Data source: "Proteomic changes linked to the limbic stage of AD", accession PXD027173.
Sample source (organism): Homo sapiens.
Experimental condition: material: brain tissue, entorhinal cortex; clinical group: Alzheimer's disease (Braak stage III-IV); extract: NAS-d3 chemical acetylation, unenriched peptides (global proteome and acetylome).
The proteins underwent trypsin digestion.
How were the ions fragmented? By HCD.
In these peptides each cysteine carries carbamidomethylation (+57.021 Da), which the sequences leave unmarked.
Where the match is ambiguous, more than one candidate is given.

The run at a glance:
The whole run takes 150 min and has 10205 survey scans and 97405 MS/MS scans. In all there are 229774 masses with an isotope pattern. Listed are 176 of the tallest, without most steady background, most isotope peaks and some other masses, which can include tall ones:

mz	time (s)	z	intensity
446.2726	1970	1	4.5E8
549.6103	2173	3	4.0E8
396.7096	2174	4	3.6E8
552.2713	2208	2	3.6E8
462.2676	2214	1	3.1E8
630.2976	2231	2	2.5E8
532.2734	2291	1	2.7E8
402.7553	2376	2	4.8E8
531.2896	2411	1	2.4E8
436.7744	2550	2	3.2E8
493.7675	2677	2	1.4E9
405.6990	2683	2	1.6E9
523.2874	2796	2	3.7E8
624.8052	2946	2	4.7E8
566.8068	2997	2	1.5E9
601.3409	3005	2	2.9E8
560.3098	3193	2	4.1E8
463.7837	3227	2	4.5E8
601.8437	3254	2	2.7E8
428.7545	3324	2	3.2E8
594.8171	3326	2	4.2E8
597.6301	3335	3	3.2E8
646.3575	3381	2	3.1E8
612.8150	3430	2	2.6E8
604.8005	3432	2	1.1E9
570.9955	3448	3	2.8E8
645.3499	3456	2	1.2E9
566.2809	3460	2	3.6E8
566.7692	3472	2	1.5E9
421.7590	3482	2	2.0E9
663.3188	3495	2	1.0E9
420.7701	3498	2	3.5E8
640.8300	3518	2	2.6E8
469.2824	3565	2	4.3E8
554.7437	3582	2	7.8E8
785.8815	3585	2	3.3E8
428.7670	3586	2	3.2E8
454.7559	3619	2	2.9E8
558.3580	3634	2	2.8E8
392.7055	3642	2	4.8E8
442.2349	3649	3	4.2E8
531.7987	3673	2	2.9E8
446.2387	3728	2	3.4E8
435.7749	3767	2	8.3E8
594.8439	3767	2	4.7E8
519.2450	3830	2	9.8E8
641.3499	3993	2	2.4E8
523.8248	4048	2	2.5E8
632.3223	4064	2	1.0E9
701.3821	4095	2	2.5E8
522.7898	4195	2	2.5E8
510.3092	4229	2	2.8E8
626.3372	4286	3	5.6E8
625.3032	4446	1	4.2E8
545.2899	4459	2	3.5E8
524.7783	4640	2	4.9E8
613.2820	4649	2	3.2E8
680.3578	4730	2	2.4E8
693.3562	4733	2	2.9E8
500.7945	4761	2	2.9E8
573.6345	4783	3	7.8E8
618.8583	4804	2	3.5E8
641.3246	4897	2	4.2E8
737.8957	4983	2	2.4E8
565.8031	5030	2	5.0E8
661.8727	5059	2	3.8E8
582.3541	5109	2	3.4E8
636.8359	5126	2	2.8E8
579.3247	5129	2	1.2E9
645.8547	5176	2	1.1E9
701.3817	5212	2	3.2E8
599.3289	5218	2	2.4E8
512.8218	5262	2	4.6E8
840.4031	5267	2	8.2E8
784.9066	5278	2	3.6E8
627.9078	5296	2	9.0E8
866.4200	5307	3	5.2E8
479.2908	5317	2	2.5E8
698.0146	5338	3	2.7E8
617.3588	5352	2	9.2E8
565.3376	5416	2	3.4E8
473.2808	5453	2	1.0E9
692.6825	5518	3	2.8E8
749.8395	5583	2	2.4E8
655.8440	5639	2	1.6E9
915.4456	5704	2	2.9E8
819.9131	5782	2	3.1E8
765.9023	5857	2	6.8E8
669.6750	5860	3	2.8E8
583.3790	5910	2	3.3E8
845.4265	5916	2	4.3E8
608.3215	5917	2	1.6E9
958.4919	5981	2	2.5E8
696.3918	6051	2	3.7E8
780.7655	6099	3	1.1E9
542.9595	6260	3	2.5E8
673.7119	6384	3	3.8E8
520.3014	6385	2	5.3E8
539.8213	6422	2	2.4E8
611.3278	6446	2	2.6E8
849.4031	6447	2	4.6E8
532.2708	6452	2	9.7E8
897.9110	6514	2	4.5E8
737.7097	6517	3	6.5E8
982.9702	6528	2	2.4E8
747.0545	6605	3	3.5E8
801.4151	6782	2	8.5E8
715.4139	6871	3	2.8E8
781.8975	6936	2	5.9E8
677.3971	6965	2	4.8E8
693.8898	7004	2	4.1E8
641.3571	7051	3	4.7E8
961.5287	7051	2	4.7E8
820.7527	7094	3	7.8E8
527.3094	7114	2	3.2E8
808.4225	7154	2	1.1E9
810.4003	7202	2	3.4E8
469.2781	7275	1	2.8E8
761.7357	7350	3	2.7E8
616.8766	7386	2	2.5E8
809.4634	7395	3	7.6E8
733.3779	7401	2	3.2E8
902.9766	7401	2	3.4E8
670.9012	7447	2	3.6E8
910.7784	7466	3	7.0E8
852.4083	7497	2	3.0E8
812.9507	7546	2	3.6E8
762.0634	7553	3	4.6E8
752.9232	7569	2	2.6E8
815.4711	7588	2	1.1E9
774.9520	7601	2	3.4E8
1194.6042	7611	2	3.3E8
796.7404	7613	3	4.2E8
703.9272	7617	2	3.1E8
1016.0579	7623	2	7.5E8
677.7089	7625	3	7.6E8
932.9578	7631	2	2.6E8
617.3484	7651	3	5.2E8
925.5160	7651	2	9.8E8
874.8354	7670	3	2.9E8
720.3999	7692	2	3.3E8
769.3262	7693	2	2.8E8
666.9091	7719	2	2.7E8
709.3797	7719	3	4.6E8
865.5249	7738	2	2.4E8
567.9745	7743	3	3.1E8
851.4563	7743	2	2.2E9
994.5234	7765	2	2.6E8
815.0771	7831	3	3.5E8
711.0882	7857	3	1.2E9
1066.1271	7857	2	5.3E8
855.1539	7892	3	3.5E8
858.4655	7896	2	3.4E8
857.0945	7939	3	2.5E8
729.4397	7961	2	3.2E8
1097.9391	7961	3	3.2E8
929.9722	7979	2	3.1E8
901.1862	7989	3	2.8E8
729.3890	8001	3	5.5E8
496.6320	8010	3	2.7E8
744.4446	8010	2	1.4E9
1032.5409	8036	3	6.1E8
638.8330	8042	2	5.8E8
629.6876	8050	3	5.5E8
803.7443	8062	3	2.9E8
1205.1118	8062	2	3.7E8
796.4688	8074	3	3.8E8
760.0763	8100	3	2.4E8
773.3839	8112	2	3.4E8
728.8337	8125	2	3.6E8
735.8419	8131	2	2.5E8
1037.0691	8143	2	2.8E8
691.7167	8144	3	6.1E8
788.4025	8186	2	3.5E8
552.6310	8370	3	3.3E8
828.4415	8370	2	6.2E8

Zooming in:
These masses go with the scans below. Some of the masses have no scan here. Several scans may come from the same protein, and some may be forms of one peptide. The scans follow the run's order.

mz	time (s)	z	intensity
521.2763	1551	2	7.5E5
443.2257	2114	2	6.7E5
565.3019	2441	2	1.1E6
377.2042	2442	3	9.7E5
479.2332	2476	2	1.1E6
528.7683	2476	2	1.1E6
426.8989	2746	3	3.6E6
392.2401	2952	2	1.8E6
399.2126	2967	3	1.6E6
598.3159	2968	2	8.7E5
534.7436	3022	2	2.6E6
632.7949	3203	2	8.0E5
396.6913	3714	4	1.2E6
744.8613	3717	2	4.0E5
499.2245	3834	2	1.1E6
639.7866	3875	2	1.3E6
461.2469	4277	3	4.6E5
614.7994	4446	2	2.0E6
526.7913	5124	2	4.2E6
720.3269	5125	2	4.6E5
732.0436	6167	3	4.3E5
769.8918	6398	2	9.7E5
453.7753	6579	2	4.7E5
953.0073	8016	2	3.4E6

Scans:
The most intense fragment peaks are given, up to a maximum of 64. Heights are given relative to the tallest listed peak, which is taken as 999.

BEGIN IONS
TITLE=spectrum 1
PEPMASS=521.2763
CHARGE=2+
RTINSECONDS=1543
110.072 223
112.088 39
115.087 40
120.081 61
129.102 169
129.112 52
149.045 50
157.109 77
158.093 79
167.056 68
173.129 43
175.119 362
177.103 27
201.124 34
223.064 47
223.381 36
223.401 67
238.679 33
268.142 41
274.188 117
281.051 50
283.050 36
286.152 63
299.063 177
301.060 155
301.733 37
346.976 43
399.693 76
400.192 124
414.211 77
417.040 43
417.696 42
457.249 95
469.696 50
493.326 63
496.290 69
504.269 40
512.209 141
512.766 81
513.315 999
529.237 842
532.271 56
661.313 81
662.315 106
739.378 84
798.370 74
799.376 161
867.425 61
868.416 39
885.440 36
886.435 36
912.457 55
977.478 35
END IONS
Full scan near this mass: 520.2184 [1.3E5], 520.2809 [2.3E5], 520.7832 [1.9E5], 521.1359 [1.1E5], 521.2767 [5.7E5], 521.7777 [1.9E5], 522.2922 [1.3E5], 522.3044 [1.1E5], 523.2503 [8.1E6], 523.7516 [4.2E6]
Peptide: RQEDPLQR (confidence 95%)
Identified fragments: 175.12: y1 | 513.32: y4 | 885.44: y7 | 414.21: b3 | 529.24: b4 | 739.38: b6 | 867.43: b7 | 157.11: y1-H2O | 158.09: y1-NH3 | 286.15: y2-NH3 | 496.29: y4-NH3 | 868.42: y7-NH3 | 268.14: b2-NH3 | 512.21: b4-NH3 | 129.11: a1 | 512.77: prec-NH3++ | 112.09: imm(R-NH3) | 886.44: y7 13C

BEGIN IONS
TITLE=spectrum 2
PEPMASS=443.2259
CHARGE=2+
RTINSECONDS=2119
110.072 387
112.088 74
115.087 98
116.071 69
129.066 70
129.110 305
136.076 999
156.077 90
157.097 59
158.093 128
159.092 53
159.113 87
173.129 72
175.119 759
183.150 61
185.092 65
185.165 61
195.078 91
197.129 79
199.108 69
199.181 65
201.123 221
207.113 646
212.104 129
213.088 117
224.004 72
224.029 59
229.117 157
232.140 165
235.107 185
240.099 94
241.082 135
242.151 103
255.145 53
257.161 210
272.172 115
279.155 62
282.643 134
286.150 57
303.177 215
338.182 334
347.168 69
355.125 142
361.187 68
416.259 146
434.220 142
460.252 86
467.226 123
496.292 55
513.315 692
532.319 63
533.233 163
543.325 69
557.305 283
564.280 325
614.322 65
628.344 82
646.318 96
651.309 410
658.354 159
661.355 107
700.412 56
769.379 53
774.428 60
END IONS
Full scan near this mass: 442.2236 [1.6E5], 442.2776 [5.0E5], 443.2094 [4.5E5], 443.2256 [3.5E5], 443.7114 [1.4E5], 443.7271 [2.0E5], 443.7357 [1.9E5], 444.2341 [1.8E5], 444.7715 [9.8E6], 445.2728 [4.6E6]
Peptide: QEDPLQR (confidence 90%)
Identified fragments: 175.12: y1 | 303.18: y2 | 416.26: y3 | 513.32: y4 | 257.16: y4++ | 628.34: y5 | 158.09: y1-NH3 | 286.15: y2-NH3 | 496.29: y4-NH3 | 240.10: b2-H2O | 241.08: b2-NH3 | 355.13: b3-H2O | 434.22: prec-H2O++ | 112.09: imm(R-NH3)

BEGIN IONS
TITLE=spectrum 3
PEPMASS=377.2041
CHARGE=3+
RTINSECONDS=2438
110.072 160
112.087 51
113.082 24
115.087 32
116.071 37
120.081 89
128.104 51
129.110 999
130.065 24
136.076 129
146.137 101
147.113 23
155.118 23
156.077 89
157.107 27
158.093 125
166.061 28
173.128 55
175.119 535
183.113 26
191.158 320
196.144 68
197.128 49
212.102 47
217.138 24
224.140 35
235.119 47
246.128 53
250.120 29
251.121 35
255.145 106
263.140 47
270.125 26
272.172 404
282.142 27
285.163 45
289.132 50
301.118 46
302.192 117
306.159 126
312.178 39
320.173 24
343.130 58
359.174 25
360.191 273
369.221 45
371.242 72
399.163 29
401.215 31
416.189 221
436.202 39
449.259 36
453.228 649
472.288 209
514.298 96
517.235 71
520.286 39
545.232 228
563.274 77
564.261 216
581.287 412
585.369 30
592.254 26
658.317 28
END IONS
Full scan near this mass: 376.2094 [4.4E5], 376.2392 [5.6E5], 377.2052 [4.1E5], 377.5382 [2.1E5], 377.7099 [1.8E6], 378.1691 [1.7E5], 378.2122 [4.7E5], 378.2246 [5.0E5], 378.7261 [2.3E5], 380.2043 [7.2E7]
Peptide: RGSDELTVPR (confidence 99%)
Identified fragments: 175.12: y1 | 272.17: y2 | 371.24: y3 | 472.29: y4 | 585.37: y5 | 416.19: b4 | 545.23: b5 | 658.32: b6 | 157.11: y1-H2O | 158.09: y1-NH3 | 255.15: y2-NH3 | 399.16: b4-NH3 | 517.24: a5 | 112.09: imm(R-NH3)

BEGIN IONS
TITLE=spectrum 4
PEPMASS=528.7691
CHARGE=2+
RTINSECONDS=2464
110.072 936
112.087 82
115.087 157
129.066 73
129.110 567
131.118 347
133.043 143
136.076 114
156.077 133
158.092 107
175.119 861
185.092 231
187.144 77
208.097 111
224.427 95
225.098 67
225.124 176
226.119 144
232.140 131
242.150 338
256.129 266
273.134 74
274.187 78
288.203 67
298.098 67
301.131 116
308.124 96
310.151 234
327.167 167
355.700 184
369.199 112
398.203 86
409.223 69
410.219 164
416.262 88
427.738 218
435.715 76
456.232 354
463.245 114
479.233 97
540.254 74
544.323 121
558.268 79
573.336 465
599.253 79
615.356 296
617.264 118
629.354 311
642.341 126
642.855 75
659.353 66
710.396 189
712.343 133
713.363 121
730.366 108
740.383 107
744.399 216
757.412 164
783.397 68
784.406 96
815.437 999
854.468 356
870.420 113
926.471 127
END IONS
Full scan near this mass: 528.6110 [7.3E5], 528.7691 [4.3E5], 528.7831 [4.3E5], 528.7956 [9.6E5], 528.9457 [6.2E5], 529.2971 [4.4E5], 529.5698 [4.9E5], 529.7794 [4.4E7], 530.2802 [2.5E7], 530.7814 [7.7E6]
Peptide: VSCHGLLDR (confidence 98%)
Identified fragments: 175.12: y1 | 573.34: y5 | 710.40: y6 | 355.70: y6++ | 870.42: y7 | 435.72: y7++ | 479.23: y8++ | 158.09: y1-NH3 | 110.07: imm(H) | 112.09: imm(R-NH3) | 133.04: imm(C(cam))
Probable co-eluting peptide: LQAEAQQLR [z=2] - 242.15: b2 | 288.20: y2 | 416.26: y3 | 544.32: y4 | 615.36: y5 | 744.40: y6 | 815.44: y7

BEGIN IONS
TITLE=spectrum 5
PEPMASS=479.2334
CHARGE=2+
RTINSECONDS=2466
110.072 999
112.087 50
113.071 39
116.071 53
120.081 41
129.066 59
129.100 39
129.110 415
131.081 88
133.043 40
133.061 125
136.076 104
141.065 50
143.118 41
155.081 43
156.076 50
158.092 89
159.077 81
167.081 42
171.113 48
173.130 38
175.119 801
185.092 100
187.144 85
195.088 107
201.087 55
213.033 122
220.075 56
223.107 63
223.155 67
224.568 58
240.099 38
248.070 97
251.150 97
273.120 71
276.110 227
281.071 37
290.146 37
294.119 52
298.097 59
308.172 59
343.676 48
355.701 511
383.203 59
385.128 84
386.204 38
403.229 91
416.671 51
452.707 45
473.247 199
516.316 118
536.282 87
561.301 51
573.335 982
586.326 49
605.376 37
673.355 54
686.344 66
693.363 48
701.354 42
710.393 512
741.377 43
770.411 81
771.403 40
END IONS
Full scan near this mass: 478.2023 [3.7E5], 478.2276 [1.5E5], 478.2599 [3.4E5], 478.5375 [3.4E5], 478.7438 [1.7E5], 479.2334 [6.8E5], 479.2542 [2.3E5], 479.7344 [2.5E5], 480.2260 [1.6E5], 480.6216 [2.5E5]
Against scan 4, the neutral mass is about 99.07 Da lighter. The two peak together, so the shorter may have broken off the longer in the ion source. Shared peaks include scan 4's y1, y5, y6 and y6++.
Peptide: SCHGLLDR (confidence 99%)
Identified fragments: 175.12: y1 | 290.15: y2 | 403.23: y3 | 516.32: y4 | 573.34: y5 | 710.39: y6 | 355.70: y6++ | 248.07: b2 | 385.13: b3 | 158.09: y1-NH3 | 273.12: y2-NH3 | 386.20: y3-NH3 | 693.36: y6-NH3 | 220.08: a2 | 143.12: internal GL-CO | 171.11: internal GL | 195.09: internal HG | 298.10: internal CH | 308.17: internal HGL | 110.07: imm(H) | 112.09: imm(R-NH3) | 133.04: imm(C(cam))

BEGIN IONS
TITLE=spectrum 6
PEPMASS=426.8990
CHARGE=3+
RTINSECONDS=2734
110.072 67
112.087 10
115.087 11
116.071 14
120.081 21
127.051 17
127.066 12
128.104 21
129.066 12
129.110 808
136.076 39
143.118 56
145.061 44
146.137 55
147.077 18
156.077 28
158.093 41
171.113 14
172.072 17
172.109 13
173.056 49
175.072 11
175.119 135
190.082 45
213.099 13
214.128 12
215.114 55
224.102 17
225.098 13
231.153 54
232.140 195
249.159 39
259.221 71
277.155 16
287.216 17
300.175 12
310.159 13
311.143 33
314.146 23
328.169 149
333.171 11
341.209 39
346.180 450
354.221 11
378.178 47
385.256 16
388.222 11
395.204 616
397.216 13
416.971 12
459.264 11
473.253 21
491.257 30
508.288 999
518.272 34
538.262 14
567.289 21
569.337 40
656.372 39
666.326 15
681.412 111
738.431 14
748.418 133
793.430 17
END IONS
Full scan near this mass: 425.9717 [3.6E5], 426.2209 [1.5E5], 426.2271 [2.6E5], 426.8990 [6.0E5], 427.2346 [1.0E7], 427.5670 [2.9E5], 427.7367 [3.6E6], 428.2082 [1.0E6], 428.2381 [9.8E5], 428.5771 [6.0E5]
Peptide: SSTPLHSPSPIR (confidence 65%); or something else (confidence 35%)
Identified fragments: 175.12: y1 | 385.26: y3 | 569.34: y5 | 656.37: y6 | 793.43: y7 | 397.22: y7++ | 175.07: b2 | 158.09: y1-NH3 | 147.08: a2 | 110.07: imm(H) | 112.09: imm(R-NH3)

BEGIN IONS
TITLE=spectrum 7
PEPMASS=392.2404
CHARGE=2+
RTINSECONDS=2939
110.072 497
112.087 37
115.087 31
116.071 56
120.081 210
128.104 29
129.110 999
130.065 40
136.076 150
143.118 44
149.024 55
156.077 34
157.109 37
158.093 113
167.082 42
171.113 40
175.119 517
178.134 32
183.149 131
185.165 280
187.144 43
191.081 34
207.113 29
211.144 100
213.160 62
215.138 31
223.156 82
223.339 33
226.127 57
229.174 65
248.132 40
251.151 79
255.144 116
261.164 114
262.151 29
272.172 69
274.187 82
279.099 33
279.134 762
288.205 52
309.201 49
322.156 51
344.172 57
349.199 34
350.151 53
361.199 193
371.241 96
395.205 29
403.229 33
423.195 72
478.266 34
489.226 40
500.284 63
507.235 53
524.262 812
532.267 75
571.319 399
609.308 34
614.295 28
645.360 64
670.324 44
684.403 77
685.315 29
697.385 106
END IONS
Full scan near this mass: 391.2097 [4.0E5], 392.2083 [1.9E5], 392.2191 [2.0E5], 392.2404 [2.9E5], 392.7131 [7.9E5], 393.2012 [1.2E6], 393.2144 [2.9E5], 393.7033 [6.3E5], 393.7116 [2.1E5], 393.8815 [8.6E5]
Peptide: VLAEVPR (confidence 99%)
Identified fragments: 175.12: y1 | 272.17: y2 | 371.24: y3 | 500.28: y4 | 571.32: y5 | 684.40: y6 | 213.16: b2 | 157.11: y1-H2O | 158.09: y1-NH3 | 255.14: y2-NH3 | 185.17: a2 | 112.09: imm(R-NH3)

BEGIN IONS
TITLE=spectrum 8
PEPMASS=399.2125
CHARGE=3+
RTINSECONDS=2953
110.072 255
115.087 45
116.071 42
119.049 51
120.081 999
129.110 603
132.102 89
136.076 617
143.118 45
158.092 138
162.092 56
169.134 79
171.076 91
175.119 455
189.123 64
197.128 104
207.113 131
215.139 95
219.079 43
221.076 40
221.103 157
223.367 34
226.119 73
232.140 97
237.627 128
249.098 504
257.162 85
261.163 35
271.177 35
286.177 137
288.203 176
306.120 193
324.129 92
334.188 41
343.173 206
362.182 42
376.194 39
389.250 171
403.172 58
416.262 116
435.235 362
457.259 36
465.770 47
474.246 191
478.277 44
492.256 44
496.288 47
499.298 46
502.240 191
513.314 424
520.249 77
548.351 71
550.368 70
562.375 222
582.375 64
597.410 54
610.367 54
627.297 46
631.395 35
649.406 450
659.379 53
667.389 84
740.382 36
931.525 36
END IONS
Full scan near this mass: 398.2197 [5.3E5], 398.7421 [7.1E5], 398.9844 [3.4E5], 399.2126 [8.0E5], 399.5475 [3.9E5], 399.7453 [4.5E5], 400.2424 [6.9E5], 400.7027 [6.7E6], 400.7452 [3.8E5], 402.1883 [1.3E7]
Peptide: EGHPVYPQLR (confidence 99%)
Identified fragments: 175.12: y1 | 288.20: y2 | 416.26: y3 | 513.31: y4 | 257.16: y4++ | 324.13: b3 | 520.25: b5 | 158.09: y1-NH3 | 271.18: y2-NH3 | 496.29: y4-NH3 | 306.12: b3-H2O | 403.17: b4-H2O | 502.24: b5-H2O | 492.26: a5 | 334.19: internal HPV | 110.07: imm(H) | 136.08: imm(Y)

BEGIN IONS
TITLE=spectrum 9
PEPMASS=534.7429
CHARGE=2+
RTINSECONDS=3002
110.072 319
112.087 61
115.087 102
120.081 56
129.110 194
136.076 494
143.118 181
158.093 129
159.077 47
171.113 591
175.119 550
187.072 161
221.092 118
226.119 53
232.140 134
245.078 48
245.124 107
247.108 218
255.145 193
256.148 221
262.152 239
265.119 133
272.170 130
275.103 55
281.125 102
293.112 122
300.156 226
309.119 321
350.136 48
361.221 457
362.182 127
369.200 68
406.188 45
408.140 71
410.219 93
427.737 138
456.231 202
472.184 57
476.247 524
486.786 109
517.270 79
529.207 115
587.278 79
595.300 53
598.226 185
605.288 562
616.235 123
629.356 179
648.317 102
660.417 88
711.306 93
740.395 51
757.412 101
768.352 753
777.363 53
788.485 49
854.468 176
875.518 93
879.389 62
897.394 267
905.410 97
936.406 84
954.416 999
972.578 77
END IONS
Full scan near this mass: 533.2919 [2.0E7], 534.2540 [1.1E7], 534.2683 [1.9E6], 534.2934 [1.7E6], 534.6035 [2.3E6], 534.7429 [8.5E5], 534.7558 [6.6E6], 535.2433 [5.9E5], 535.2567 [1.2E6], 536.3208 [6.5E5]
Peptide: YGAELEACR (confidence 90%)
Identified fragments: 175.12: y1 | 406.19: y3 | 648.32: y5 | 777.36: y6 | 905.41: y8 | 221.09: b2 | 158.09: y1-NH3 | 112.09: imm(R-NH3) | 136.08: imm(Y)

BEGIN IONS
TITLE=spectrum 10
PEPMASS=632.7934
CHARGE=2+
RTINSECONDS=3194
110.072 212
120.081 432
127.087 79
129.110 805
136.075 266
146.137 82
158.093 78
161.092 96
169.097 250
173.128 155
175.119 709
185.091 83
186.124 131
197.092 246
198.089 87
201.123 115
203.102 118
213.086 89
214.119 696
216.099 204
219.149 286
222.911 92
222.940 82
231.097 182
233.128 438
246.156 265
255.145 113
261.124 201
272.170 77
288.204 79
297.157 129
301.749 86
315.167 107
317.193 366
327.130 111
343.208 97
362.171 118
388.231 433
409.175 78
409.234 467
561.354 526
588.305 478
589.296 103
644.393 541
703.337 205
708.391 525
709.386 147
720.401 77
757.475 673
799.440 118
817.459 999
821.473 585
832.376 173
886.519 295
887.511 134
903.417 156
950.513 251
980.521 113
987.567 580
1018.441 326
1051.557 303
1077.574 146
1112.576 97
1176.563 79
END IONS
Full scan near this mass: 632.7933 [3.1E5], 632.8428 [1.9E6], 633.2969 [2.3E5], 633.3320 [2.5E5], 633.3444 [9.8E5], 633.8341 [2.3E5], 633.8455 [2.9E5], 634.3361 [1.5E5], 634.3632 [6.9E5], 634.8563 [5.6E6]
Peptide: VFDAEDGATSPR (confidence 99%)
Identified fragments: 175.12: y1 | 272.17: y2 | 588.31: y6 | 703.34: y7 | 832.38: y8 | 903.42: y9 | 1018.44: y10 | 362.17: b3 | 158.09: y1-NH3 | 255.15: y2-NH3 | 219.15: a2 | 120.08: imm(F)

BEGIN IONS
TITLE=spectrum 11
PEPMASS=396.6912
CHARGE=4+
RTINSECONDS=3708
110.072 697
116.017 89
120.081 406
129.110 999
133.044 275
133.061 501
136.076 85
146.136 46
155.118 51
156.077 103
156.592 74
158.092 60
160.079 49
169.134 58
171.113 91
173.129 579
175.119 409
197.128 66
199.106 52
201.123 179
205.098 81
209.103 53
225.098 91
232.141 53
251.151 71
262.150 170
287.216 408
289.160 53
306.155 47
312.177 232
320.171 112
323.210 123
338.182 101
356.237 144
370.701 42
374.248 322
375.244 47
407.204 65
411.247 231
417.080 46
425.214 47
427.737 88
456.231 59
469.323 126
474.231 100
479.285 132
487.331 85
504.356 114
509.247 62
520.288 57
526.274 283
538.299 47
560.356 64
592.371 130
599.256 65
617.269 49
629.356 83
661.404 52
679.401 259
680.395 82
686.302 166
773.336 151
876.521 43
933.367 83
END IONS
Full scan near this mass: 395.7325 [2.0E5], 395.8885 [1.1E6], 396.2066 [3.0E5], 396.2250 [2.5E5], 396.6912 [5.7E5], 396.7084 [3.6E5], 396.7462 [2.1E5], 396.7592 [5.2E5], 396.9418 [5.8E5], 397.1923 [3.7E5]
Peptide: LSLHSLCSCDVHR (confidence 99%)
Identified fragments: 175.12: y1 | 312.18: y2 | 156.59: y2++ | 411.25: y3 | 526.27: y4 | 686.30: y5 | 773.34: y6 | 933.37: y7 | 201.12: b2 | 538.30: b5 | 158.09: y1-NH3 | 509.25: y4-NH3 | 520.29: b5-H2O | 173.13: a2 | 320.17: internal SLH-H2O | 338.18: internal SLH | 425.21: internal SLHS | 110.07: imm(H) | 133.04: imm(C(cam))

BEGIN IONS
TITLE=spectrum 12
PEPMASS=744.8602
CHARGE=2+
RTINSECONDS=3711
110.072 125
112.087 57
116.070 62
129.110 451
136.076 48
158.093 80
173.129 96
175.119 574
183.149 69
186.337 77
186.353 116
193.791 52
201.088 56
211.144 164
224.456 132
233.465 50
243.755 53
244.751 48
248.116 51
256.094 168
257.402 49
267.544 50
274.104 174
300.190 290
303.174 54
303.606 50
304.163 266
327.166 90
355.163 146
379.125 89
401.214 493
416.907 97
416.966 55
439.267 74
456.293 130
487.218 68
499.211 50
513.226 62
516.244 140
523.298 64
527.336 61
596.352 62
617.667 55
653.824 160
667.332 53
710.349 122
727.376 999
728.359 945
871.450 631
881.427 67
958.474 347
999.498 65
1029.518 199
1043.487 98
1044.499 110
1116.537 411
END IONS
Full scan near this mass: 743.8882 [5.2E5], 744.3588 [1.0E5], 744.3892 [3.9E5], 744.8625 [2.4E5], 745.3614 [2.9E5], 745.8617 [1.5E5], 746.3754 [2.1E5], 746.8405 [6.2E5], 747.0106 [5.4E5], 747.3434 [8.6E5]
Peptide: GDTVSASPCSAPLAR (confidence 99%)
Identified fragments: 175.12: y1 | 456.29: y4 | 527.34: y5 | 871.45: y8 | 958.47: y9 | 1029.52: y10 | 1116.54: y11 | 274.10: b3 | 158.09: y1-NH3 | 439.27: y4-NH3 | 596.35: y6-H2O | 256.09: b3-H2O | 355.16: b4-H2O | 513.23: b6-H2O | 112.09: imm(R-NH3)

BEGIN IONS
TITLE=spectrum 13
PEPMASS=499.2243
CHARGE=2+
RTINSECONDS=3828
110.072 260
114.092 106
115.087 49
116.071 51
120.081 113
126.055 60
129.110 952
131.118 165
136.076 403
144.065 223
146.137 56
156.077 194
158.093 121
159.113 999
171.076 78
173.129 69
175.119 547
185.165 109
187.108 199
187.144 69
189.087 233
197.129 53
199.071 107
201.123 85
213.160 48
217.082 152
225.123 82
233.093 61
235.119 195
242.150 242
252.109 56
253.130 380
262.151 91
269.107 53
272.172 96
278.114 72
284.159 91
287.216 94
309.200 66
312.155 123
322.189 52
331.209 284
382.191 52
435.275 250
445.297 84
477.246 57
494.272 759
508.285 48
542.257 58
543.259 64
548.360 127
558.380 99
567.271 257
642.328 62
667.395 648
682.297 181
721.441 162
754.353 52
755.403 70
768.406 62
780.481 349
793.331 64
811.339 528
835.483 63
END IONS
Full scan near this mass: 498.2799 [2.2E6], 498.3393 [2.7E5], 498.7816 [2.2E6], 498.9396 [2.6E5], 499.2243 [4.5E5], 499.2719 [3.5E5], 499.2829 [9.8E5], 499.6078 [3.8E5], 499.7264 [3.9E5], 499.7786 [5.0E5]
Peptide: SVEDMNFR (confidence 99%)
Identified fragments: 175.12: y1 | 322.19: y2 | 567.27: y4 | 682.30: y5 | 811.34: y6 | 187.11: b2 | 158.09: y1-NH3 | 793.33: y6-H2O | 159.11: a2 | 120.08: imm(F)

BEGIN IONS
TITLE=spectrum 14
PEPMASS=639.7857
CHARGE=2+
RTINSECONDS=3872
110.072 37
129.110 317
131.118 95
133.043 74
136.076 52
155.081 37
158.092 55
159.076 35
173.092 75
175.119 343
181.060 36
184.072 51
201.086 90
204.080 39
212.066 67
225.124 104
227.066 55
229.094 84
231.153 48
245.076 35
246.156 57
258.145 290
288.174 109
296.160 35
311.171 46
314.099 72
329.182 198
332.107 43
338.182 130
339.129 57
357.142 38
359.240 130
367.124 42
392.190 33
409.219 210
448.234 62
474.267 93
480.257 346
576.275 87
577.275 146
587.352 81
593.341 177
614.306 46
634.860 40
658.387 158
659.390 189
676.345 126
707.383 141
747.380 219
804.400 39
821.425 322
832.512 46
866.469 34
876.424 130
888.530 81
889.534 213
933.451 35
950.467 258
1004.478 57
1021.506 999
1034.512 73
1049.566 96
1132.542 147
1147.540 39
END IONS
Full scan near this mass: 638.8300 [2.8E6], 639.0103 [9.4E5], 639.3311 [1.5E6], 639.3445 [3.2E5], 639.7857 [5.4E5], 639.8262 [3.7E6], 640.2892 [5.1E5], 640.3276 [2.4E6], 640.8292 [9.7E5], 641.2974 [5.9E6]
Peptide: EDSAEAVECLR (confidence 99%)
Identified fragments: 175.12: y1 | 448.23: y3 | 577.28: y4 | 676.35: y5 | 747.38: y6 | 876.42: y7 | 245.08: b2 | 332.11: b3 | 158.09: y1-NH3 | 227.07: b2-H2O | 314.10: b3-H2O | 133.04: imm(C(cam))

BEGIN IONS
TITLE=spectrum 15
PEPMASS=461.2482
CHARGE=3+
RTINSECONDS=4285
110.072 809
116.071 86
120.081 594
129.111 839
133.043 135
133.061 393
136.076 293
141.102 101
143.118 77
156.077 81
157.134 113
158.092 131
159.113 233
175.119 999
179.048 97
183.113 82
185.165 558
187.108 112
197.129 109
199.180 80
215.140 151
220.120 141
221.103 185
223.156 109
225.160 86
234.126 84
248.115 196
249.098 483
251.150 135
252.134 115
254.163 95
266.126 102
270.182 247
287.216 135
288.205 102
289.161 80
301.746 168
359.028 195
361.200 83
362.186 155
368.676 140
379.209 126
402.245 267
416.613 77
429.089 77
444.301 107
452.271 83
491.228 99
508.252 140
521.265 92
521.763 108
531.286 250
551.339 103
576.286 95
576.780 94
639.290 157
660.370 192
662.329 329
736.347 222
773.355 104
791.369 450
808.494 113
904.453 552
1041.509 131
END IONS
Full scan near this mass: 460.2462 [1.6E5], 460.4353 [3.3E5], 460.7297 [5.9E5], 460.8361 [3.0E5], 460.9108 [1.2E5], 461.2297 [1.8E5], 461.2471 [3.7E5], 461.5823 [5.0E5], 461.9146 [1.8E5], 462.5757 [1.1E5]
Peptide: VIQHLEMELNR (confidence 99%)
Identified fragments: 175.12: y1 | 289.16: y2 | 402.25: y3 | 531.29: y4 | 662.33: y5 | 791.37: y6 | 904.45: y7 | 1041.51: y8 | 521.27: y8++ | 158.09: y1-NH3 | 773.36: y6-H2O | 576.29: y9-H2O++ | 576.78: y9-NH3++ | 185.17: a2 | 379.21: internal IQH | 508.25: internal QHLE | 110.07: imm(H) | 521.76: y8++ 13C

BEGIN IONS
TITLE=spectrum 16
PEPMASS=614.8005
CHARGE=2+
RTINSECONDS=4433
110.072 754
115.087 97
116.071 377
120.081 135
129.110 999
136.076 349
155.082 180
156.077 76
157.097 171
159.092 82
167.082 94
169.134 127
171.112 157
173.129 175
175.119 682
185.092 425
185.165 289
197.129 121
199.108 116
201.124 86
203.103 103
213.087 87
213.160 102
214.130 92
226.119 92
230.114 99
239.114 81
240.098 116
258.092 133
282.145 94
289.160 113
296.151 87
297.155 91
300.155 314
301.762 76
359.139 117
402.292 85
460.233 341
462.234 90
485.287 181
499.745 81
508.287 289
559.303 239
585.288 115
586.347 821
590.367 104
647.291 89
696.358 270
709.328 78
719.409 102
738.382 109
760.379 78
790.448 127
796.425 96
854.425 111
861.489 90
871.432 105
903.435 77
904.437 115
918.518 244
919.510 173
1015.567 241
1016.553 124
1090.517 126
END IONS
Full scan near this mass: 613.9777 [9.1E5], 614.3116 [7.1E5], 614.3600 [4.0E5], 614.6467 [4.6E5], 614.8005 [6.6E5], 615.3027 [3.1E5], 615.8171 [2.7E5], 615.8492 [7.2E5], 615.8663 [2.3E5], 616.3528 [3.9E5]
Peptide: PCTLATTPSPSP (confidence 75%); or something else (confidence 25%)
Identified fragments: 116.07: y1 | 203.10: y2 | 300.16: y3 | 585.29: y6 | 258.09: b2 | 359.14: b3 | 185.09: y2-H2O | 282.15: y3-H2O

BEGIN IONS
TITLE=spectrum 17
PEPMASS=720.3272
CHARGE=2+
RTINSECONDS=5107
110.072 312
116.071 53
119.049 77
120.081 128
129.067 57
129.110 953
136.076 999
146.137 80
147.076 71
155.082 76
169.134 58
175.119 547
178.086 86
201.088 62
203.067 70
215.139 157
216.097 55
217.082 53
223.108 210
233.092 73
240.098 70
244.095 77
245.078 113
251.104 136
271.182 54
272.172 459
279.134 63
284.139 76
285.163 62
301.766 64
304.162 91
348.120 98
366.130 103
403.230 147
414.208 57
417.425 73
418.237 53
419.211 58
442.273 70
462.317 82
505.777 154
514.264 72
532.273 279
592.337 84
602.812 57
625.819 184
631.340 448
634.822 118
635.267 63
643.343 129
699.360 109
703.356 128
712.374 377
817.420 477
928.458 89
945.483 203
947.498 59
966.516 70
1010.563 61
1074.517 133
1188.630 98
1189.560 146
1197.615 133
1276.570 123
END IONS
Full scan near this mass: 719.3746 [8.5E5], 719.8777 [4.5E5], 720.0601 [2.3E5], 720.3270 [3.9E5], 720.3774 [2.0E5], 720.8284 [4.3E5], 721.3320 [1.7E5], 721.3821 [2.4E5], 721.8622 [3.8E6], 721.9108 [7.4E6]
Peptide: YSDEQWVEVER (confidence 99%)
Identified fragments: 175.12: y1 | 304.16: y2 | 403.23: y3 | 532.27: y4 | 631.34: y5 | 817.42: y6 | 945.48: y7 | 1074.52: y8 | 1189.56: y9 | 1276.57: y10 | 251.10: b2 | 366.13: b3 | 514.26: y4-H2O | 928.46: y7-NH3 | 233.09: b2-H2O | 348.12: b3-H2O | 223.11: a2 | 203.07: internal SD | 217.08: internal DE-CO | 245.08: internal DE | 136.08: imm(Y)

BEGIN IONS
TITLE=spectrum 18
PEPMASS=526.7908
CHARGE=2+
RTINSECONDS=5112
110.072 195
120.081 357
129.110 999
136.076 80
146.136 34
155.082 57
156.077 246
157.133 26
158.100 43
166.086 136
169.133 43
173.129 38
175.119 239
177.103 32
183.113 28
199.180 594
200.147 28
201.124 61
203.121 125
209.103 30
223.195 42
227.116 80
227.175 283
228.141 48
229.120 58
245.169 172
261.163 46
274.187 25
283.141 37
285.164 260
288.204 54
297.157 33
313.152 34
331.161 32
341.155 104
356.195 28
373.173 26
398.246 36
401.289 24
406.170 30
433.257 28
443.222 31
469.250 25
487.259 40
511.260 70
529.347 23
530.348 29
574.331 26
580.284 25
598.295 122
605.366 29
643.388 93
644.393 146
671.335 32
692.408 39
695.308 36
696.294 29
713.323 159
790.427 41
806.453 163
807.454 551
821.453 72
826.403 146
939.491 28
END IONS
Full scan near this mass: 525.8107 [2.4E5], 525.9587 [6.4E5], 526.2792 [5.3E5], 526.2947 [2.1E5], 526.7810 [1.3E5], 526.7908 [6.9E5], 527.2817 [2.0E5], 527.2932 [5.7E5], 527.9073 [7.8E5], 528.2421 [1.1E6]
Peptide: LLLDSGINAH (confidence 99%)
Identified fragments: 156.08: y1 | 227.12: y2 | 341.16: y3 | 511.26: y5 | 598.30: y6 | 713.32: y7 | 826.40: y8 | 939.49: y9 | 227.18: b2 | 209.10: y2-H2O | 580.28: y6-H2O | 695.31: y7-H2O | 696.29: y7-NH3 | 199.18: a2 | 356.20: internal GINA | 373.17: internal LDSG | 110.07: imm(H)

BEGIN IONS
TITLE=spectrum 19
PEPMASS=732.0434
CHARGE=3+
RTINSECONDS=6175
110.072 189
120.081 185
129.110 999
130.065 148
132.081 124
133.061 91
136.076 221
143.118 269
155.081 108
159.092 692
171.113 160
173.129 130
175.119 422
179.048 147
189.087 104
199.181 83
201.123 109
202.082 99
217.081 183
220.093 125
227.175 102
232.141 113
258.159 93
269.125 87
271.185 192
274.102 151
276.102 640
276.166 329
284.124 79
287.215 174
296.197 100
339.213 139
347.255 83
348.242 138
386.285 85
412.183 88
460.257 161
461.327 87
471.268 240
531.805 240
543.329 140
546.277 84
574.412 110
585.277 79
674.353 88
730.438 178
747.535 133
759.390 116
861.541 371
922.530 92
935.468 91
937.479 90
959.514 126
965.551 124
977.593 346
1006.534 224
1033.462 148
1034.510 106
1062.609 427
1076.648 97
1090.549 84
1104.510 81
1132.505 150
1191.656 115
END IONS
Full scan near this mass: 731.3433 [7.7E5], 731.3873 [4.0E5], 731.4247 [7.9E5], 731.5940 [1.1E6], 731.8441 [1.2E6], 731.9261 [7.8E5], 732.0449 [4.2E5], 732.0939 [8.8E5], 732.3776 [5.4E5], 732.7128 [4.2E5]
Peptide: RLS(ph)PPGGSGSGVPGGGPLLPAAGR (confidence 70%); or RLSPPGGS(ph)GSGVPGGGPLLPAAGR (confidence 10%); or RLSPPGGSGS(ph)GVPGGGPLLPAAGR (confidence 5%)
Identified fragments, assuming the first: 175.12: y1 | 232.14: y2 | 471.27: y5 | 965.55: y11 | 1062.61: y12 | 531.81: y12++ | 1033.46: b11 | 1132.51: b12 | 339.21: b3-H3PO4 | 935.47: b11-H3PO4 | 937.48: b21-H2O++

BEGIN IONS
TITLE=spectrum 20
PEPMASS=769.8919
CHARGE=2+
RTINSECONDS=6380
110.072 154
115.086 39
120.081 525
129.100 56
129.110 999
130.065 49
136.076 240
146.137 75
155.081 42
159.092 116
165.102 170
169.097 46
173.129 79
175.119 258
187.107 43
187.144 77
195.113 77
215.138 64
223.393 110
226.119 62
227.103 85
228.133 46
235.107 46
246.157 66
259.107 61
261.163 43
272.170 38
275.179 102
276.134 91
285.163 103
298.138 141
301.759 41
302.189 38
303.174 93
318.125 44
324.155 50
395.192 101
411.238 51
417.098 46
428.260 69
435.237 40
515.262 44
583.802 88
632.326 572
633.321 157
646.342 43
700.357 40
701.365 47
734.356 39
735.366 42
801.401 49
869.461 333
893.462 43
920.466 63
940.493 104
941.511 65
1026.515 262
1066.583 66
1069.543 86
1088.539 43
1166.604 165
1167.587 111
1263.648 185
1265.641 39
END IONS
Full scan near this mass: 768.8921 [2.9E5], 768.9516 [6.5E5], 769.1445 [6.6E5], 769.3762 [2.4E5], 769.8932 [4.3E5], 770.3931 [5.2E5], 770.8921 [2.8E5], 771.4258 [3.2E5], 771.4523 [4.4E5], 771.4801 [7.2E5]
Peptide: FQPPEAPASWPGVR (confidence 99%)
Identified fragments: 175.12: y1 | 428.26: y4 | 701.37: y6 | 869.46: y8 | 435.24: y8++ | 940.49: y9 | 1069.54: y10 | 1166.60: y11 | 583.80: y11++ | 1263.65: y12 | 632.33: y12++ | 276.13: b2 | 411.24: y4-NH3 | 259.11: b2-NH3 | 298.14: internal PEA | 324.16: internal PPE | 395.19: internal PPEA | 120.08: imm(F) | 159.09: imm(W)

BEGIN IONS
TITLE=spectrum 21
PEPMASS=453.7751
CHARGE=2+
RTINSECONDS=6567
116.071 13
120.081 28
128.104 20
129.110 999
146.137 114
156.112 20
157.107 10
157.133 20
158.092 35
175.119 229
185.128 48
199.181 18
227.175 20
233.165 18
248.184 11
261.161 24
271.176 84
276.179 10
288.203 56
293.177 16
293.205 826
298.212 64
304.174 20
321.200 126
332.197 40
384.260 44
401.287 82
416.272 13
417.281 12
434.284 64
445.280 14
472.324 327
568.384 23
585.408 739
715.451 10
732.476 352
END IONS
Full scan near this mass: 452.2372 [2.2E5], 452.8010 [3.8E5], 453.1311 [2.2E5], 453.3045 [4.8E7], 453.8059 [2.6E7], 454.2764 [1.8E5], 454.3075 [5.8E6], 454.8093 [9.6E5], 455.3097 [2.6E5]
Peptide: ALFSSLLR (confidence 65%); or something else (confidence 35%)
Identified fragments: 175.12: y1 | 288.20: y2 | 401.29: y3 | 185.13: b2 | 332.20: b3 | 157.11: y1-H2O | 158.09: y1-NH3 | 271.18: y2-NH3 | 384.26: y3-NH3 | 157.13: a2 | 120.08: imm(F)

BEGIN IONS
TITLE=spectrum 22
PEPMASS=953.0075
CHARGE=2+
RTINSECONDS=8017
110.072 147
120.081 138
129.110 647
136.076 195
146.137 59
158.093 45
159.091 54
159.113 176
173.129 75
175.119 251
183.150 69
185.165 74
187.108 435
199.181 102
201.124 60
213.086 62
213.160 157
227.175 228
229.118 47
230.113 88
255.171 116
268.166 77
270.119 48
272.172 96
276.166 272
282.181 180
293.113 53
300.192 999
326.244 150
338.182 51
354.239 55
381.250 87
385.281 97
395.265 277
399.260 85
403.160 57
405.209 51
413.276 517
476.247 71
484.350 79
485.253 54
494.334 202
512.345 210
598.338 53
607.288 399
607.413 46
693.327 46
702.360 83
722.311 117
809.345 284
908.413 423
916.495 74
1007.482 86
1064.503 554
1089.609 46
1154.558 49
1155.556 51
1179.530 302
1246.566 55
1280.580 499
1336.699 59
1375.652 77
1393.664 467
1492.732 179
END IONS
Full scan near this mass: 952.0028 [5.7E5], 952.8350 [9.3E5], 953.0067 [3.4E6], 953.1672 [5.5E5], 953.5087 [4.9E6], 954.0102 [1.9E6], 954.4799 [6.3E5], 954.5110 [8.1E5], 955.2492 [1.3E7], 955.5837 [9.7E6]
Peptide: SVLLVLTDGVVSDMAETR (confidence 99%)
Identified fragments: 175.12: y1 | 276.17: y2 | 405.21: y3 | 476.25: y4 | 607.29: y5 | 722.31: y6 | 809.35: y7 | 908.41: y8 | 1007.48: y9 | 1064.50: y10 | 1179.53: y11 | 1280.58: y12 | 1393.66: y13 | 1492.73: y14 | 187.11: b2 | 300.19: b3 | 413.28: b4 | 512.35: b5 | 158.09: y1-NH3 | 1375.65: y13-H2O | 282.18: b3-H2O | 395.27: b4-H2O | 494.33: b5-H2O | 607.41: b6-H2O | 159.11: a2 | 385.28: a4 | 484.35: a5 | 185.17: internal VL-CO | 199.18: internal LL-CO | 213.16: internal VL | 227.18: internal LL | 326.24: internal VLL

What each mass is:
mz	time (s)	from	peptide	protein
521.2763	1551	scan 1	RQEDPLQR	SRCIN1
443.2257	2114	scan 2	QEDPLQR	SRCIN1
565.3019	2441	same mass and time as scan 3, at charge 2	RGSDELTVPR	SRCIN1
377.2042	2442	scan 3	RGSDELTVPR	SRCIN1
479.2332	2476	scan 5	SCHGLLDR	CPNE6
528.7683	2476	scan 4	VSCHGLLDR	CPNE6
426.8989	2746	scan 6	SSTPLHSPSPIR (uncertain)	BAG3, if the peptide is right
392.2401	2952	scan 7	VLAEVPR	CPNE6
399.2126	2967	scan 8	EGHPVYPQLR	BAG3
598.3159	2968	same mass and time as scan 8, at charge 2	EGHPVYPQLR	BAG3
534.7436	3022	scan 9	YGAELEACR	ABCB8
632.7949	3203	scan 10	VFDAEDGATSPR	CPNE6
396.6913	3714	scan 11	LSLHSLCSCDVHR	CPNE6
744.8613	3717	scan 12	GDTVSASPCSAPLAR	SKIC2
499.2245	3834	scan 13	SVEDMNFR	FMNL2 (or a close relative)
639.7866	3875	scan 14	EDSAEAVECLR	NLGN2
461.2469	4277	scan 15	VIQHLEMELNR	KIF5C
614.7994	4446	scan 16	PCTLATTPSPSP (uncertain)	CPNE6, if the peptide is right
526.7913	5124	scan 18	LLLDSGINAH	CASKIN1
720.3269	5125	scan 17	YSDEQWVEVER	CPNE6
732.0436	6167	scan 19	RLS(ph)PPGGSGSGVPGGGPLLPAAGR (site uncertain)	NLGN2
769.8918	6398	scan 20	FQPPEAPASWPGVR	NLGN2
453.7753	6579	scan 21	ALFSSLLR (uncertain)	ABCB8, if the peptide is right
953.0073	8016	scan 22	SVLLVLTDGVVSDMAETR	CPNE6

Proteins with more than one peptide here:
- Scans 1, 2 and 3: 3 peptides of SRC kinase signaling inhibitor 1 (SRCIN1, Q9C0H9). These scans cover residues 703-710 and 985-994 of its 1183 residues.
- Scans 4, 5, 7, 10, 11, 17 and 22: 7 peptides of Copine-6 (CPNE6, O95741). These scans cover residues 26-34, 49-59, 91-102, 209-221, 436-453 and 522-528 of its 557 residues. Scan 16 may belong here too.
- Scans 14, 19 and 20: 3 peptides of Neuroligin-2 (NLGN2, Q8NFZ4). These scans cover residues 84-97, 320-330 and 711-734 of its 835 residues.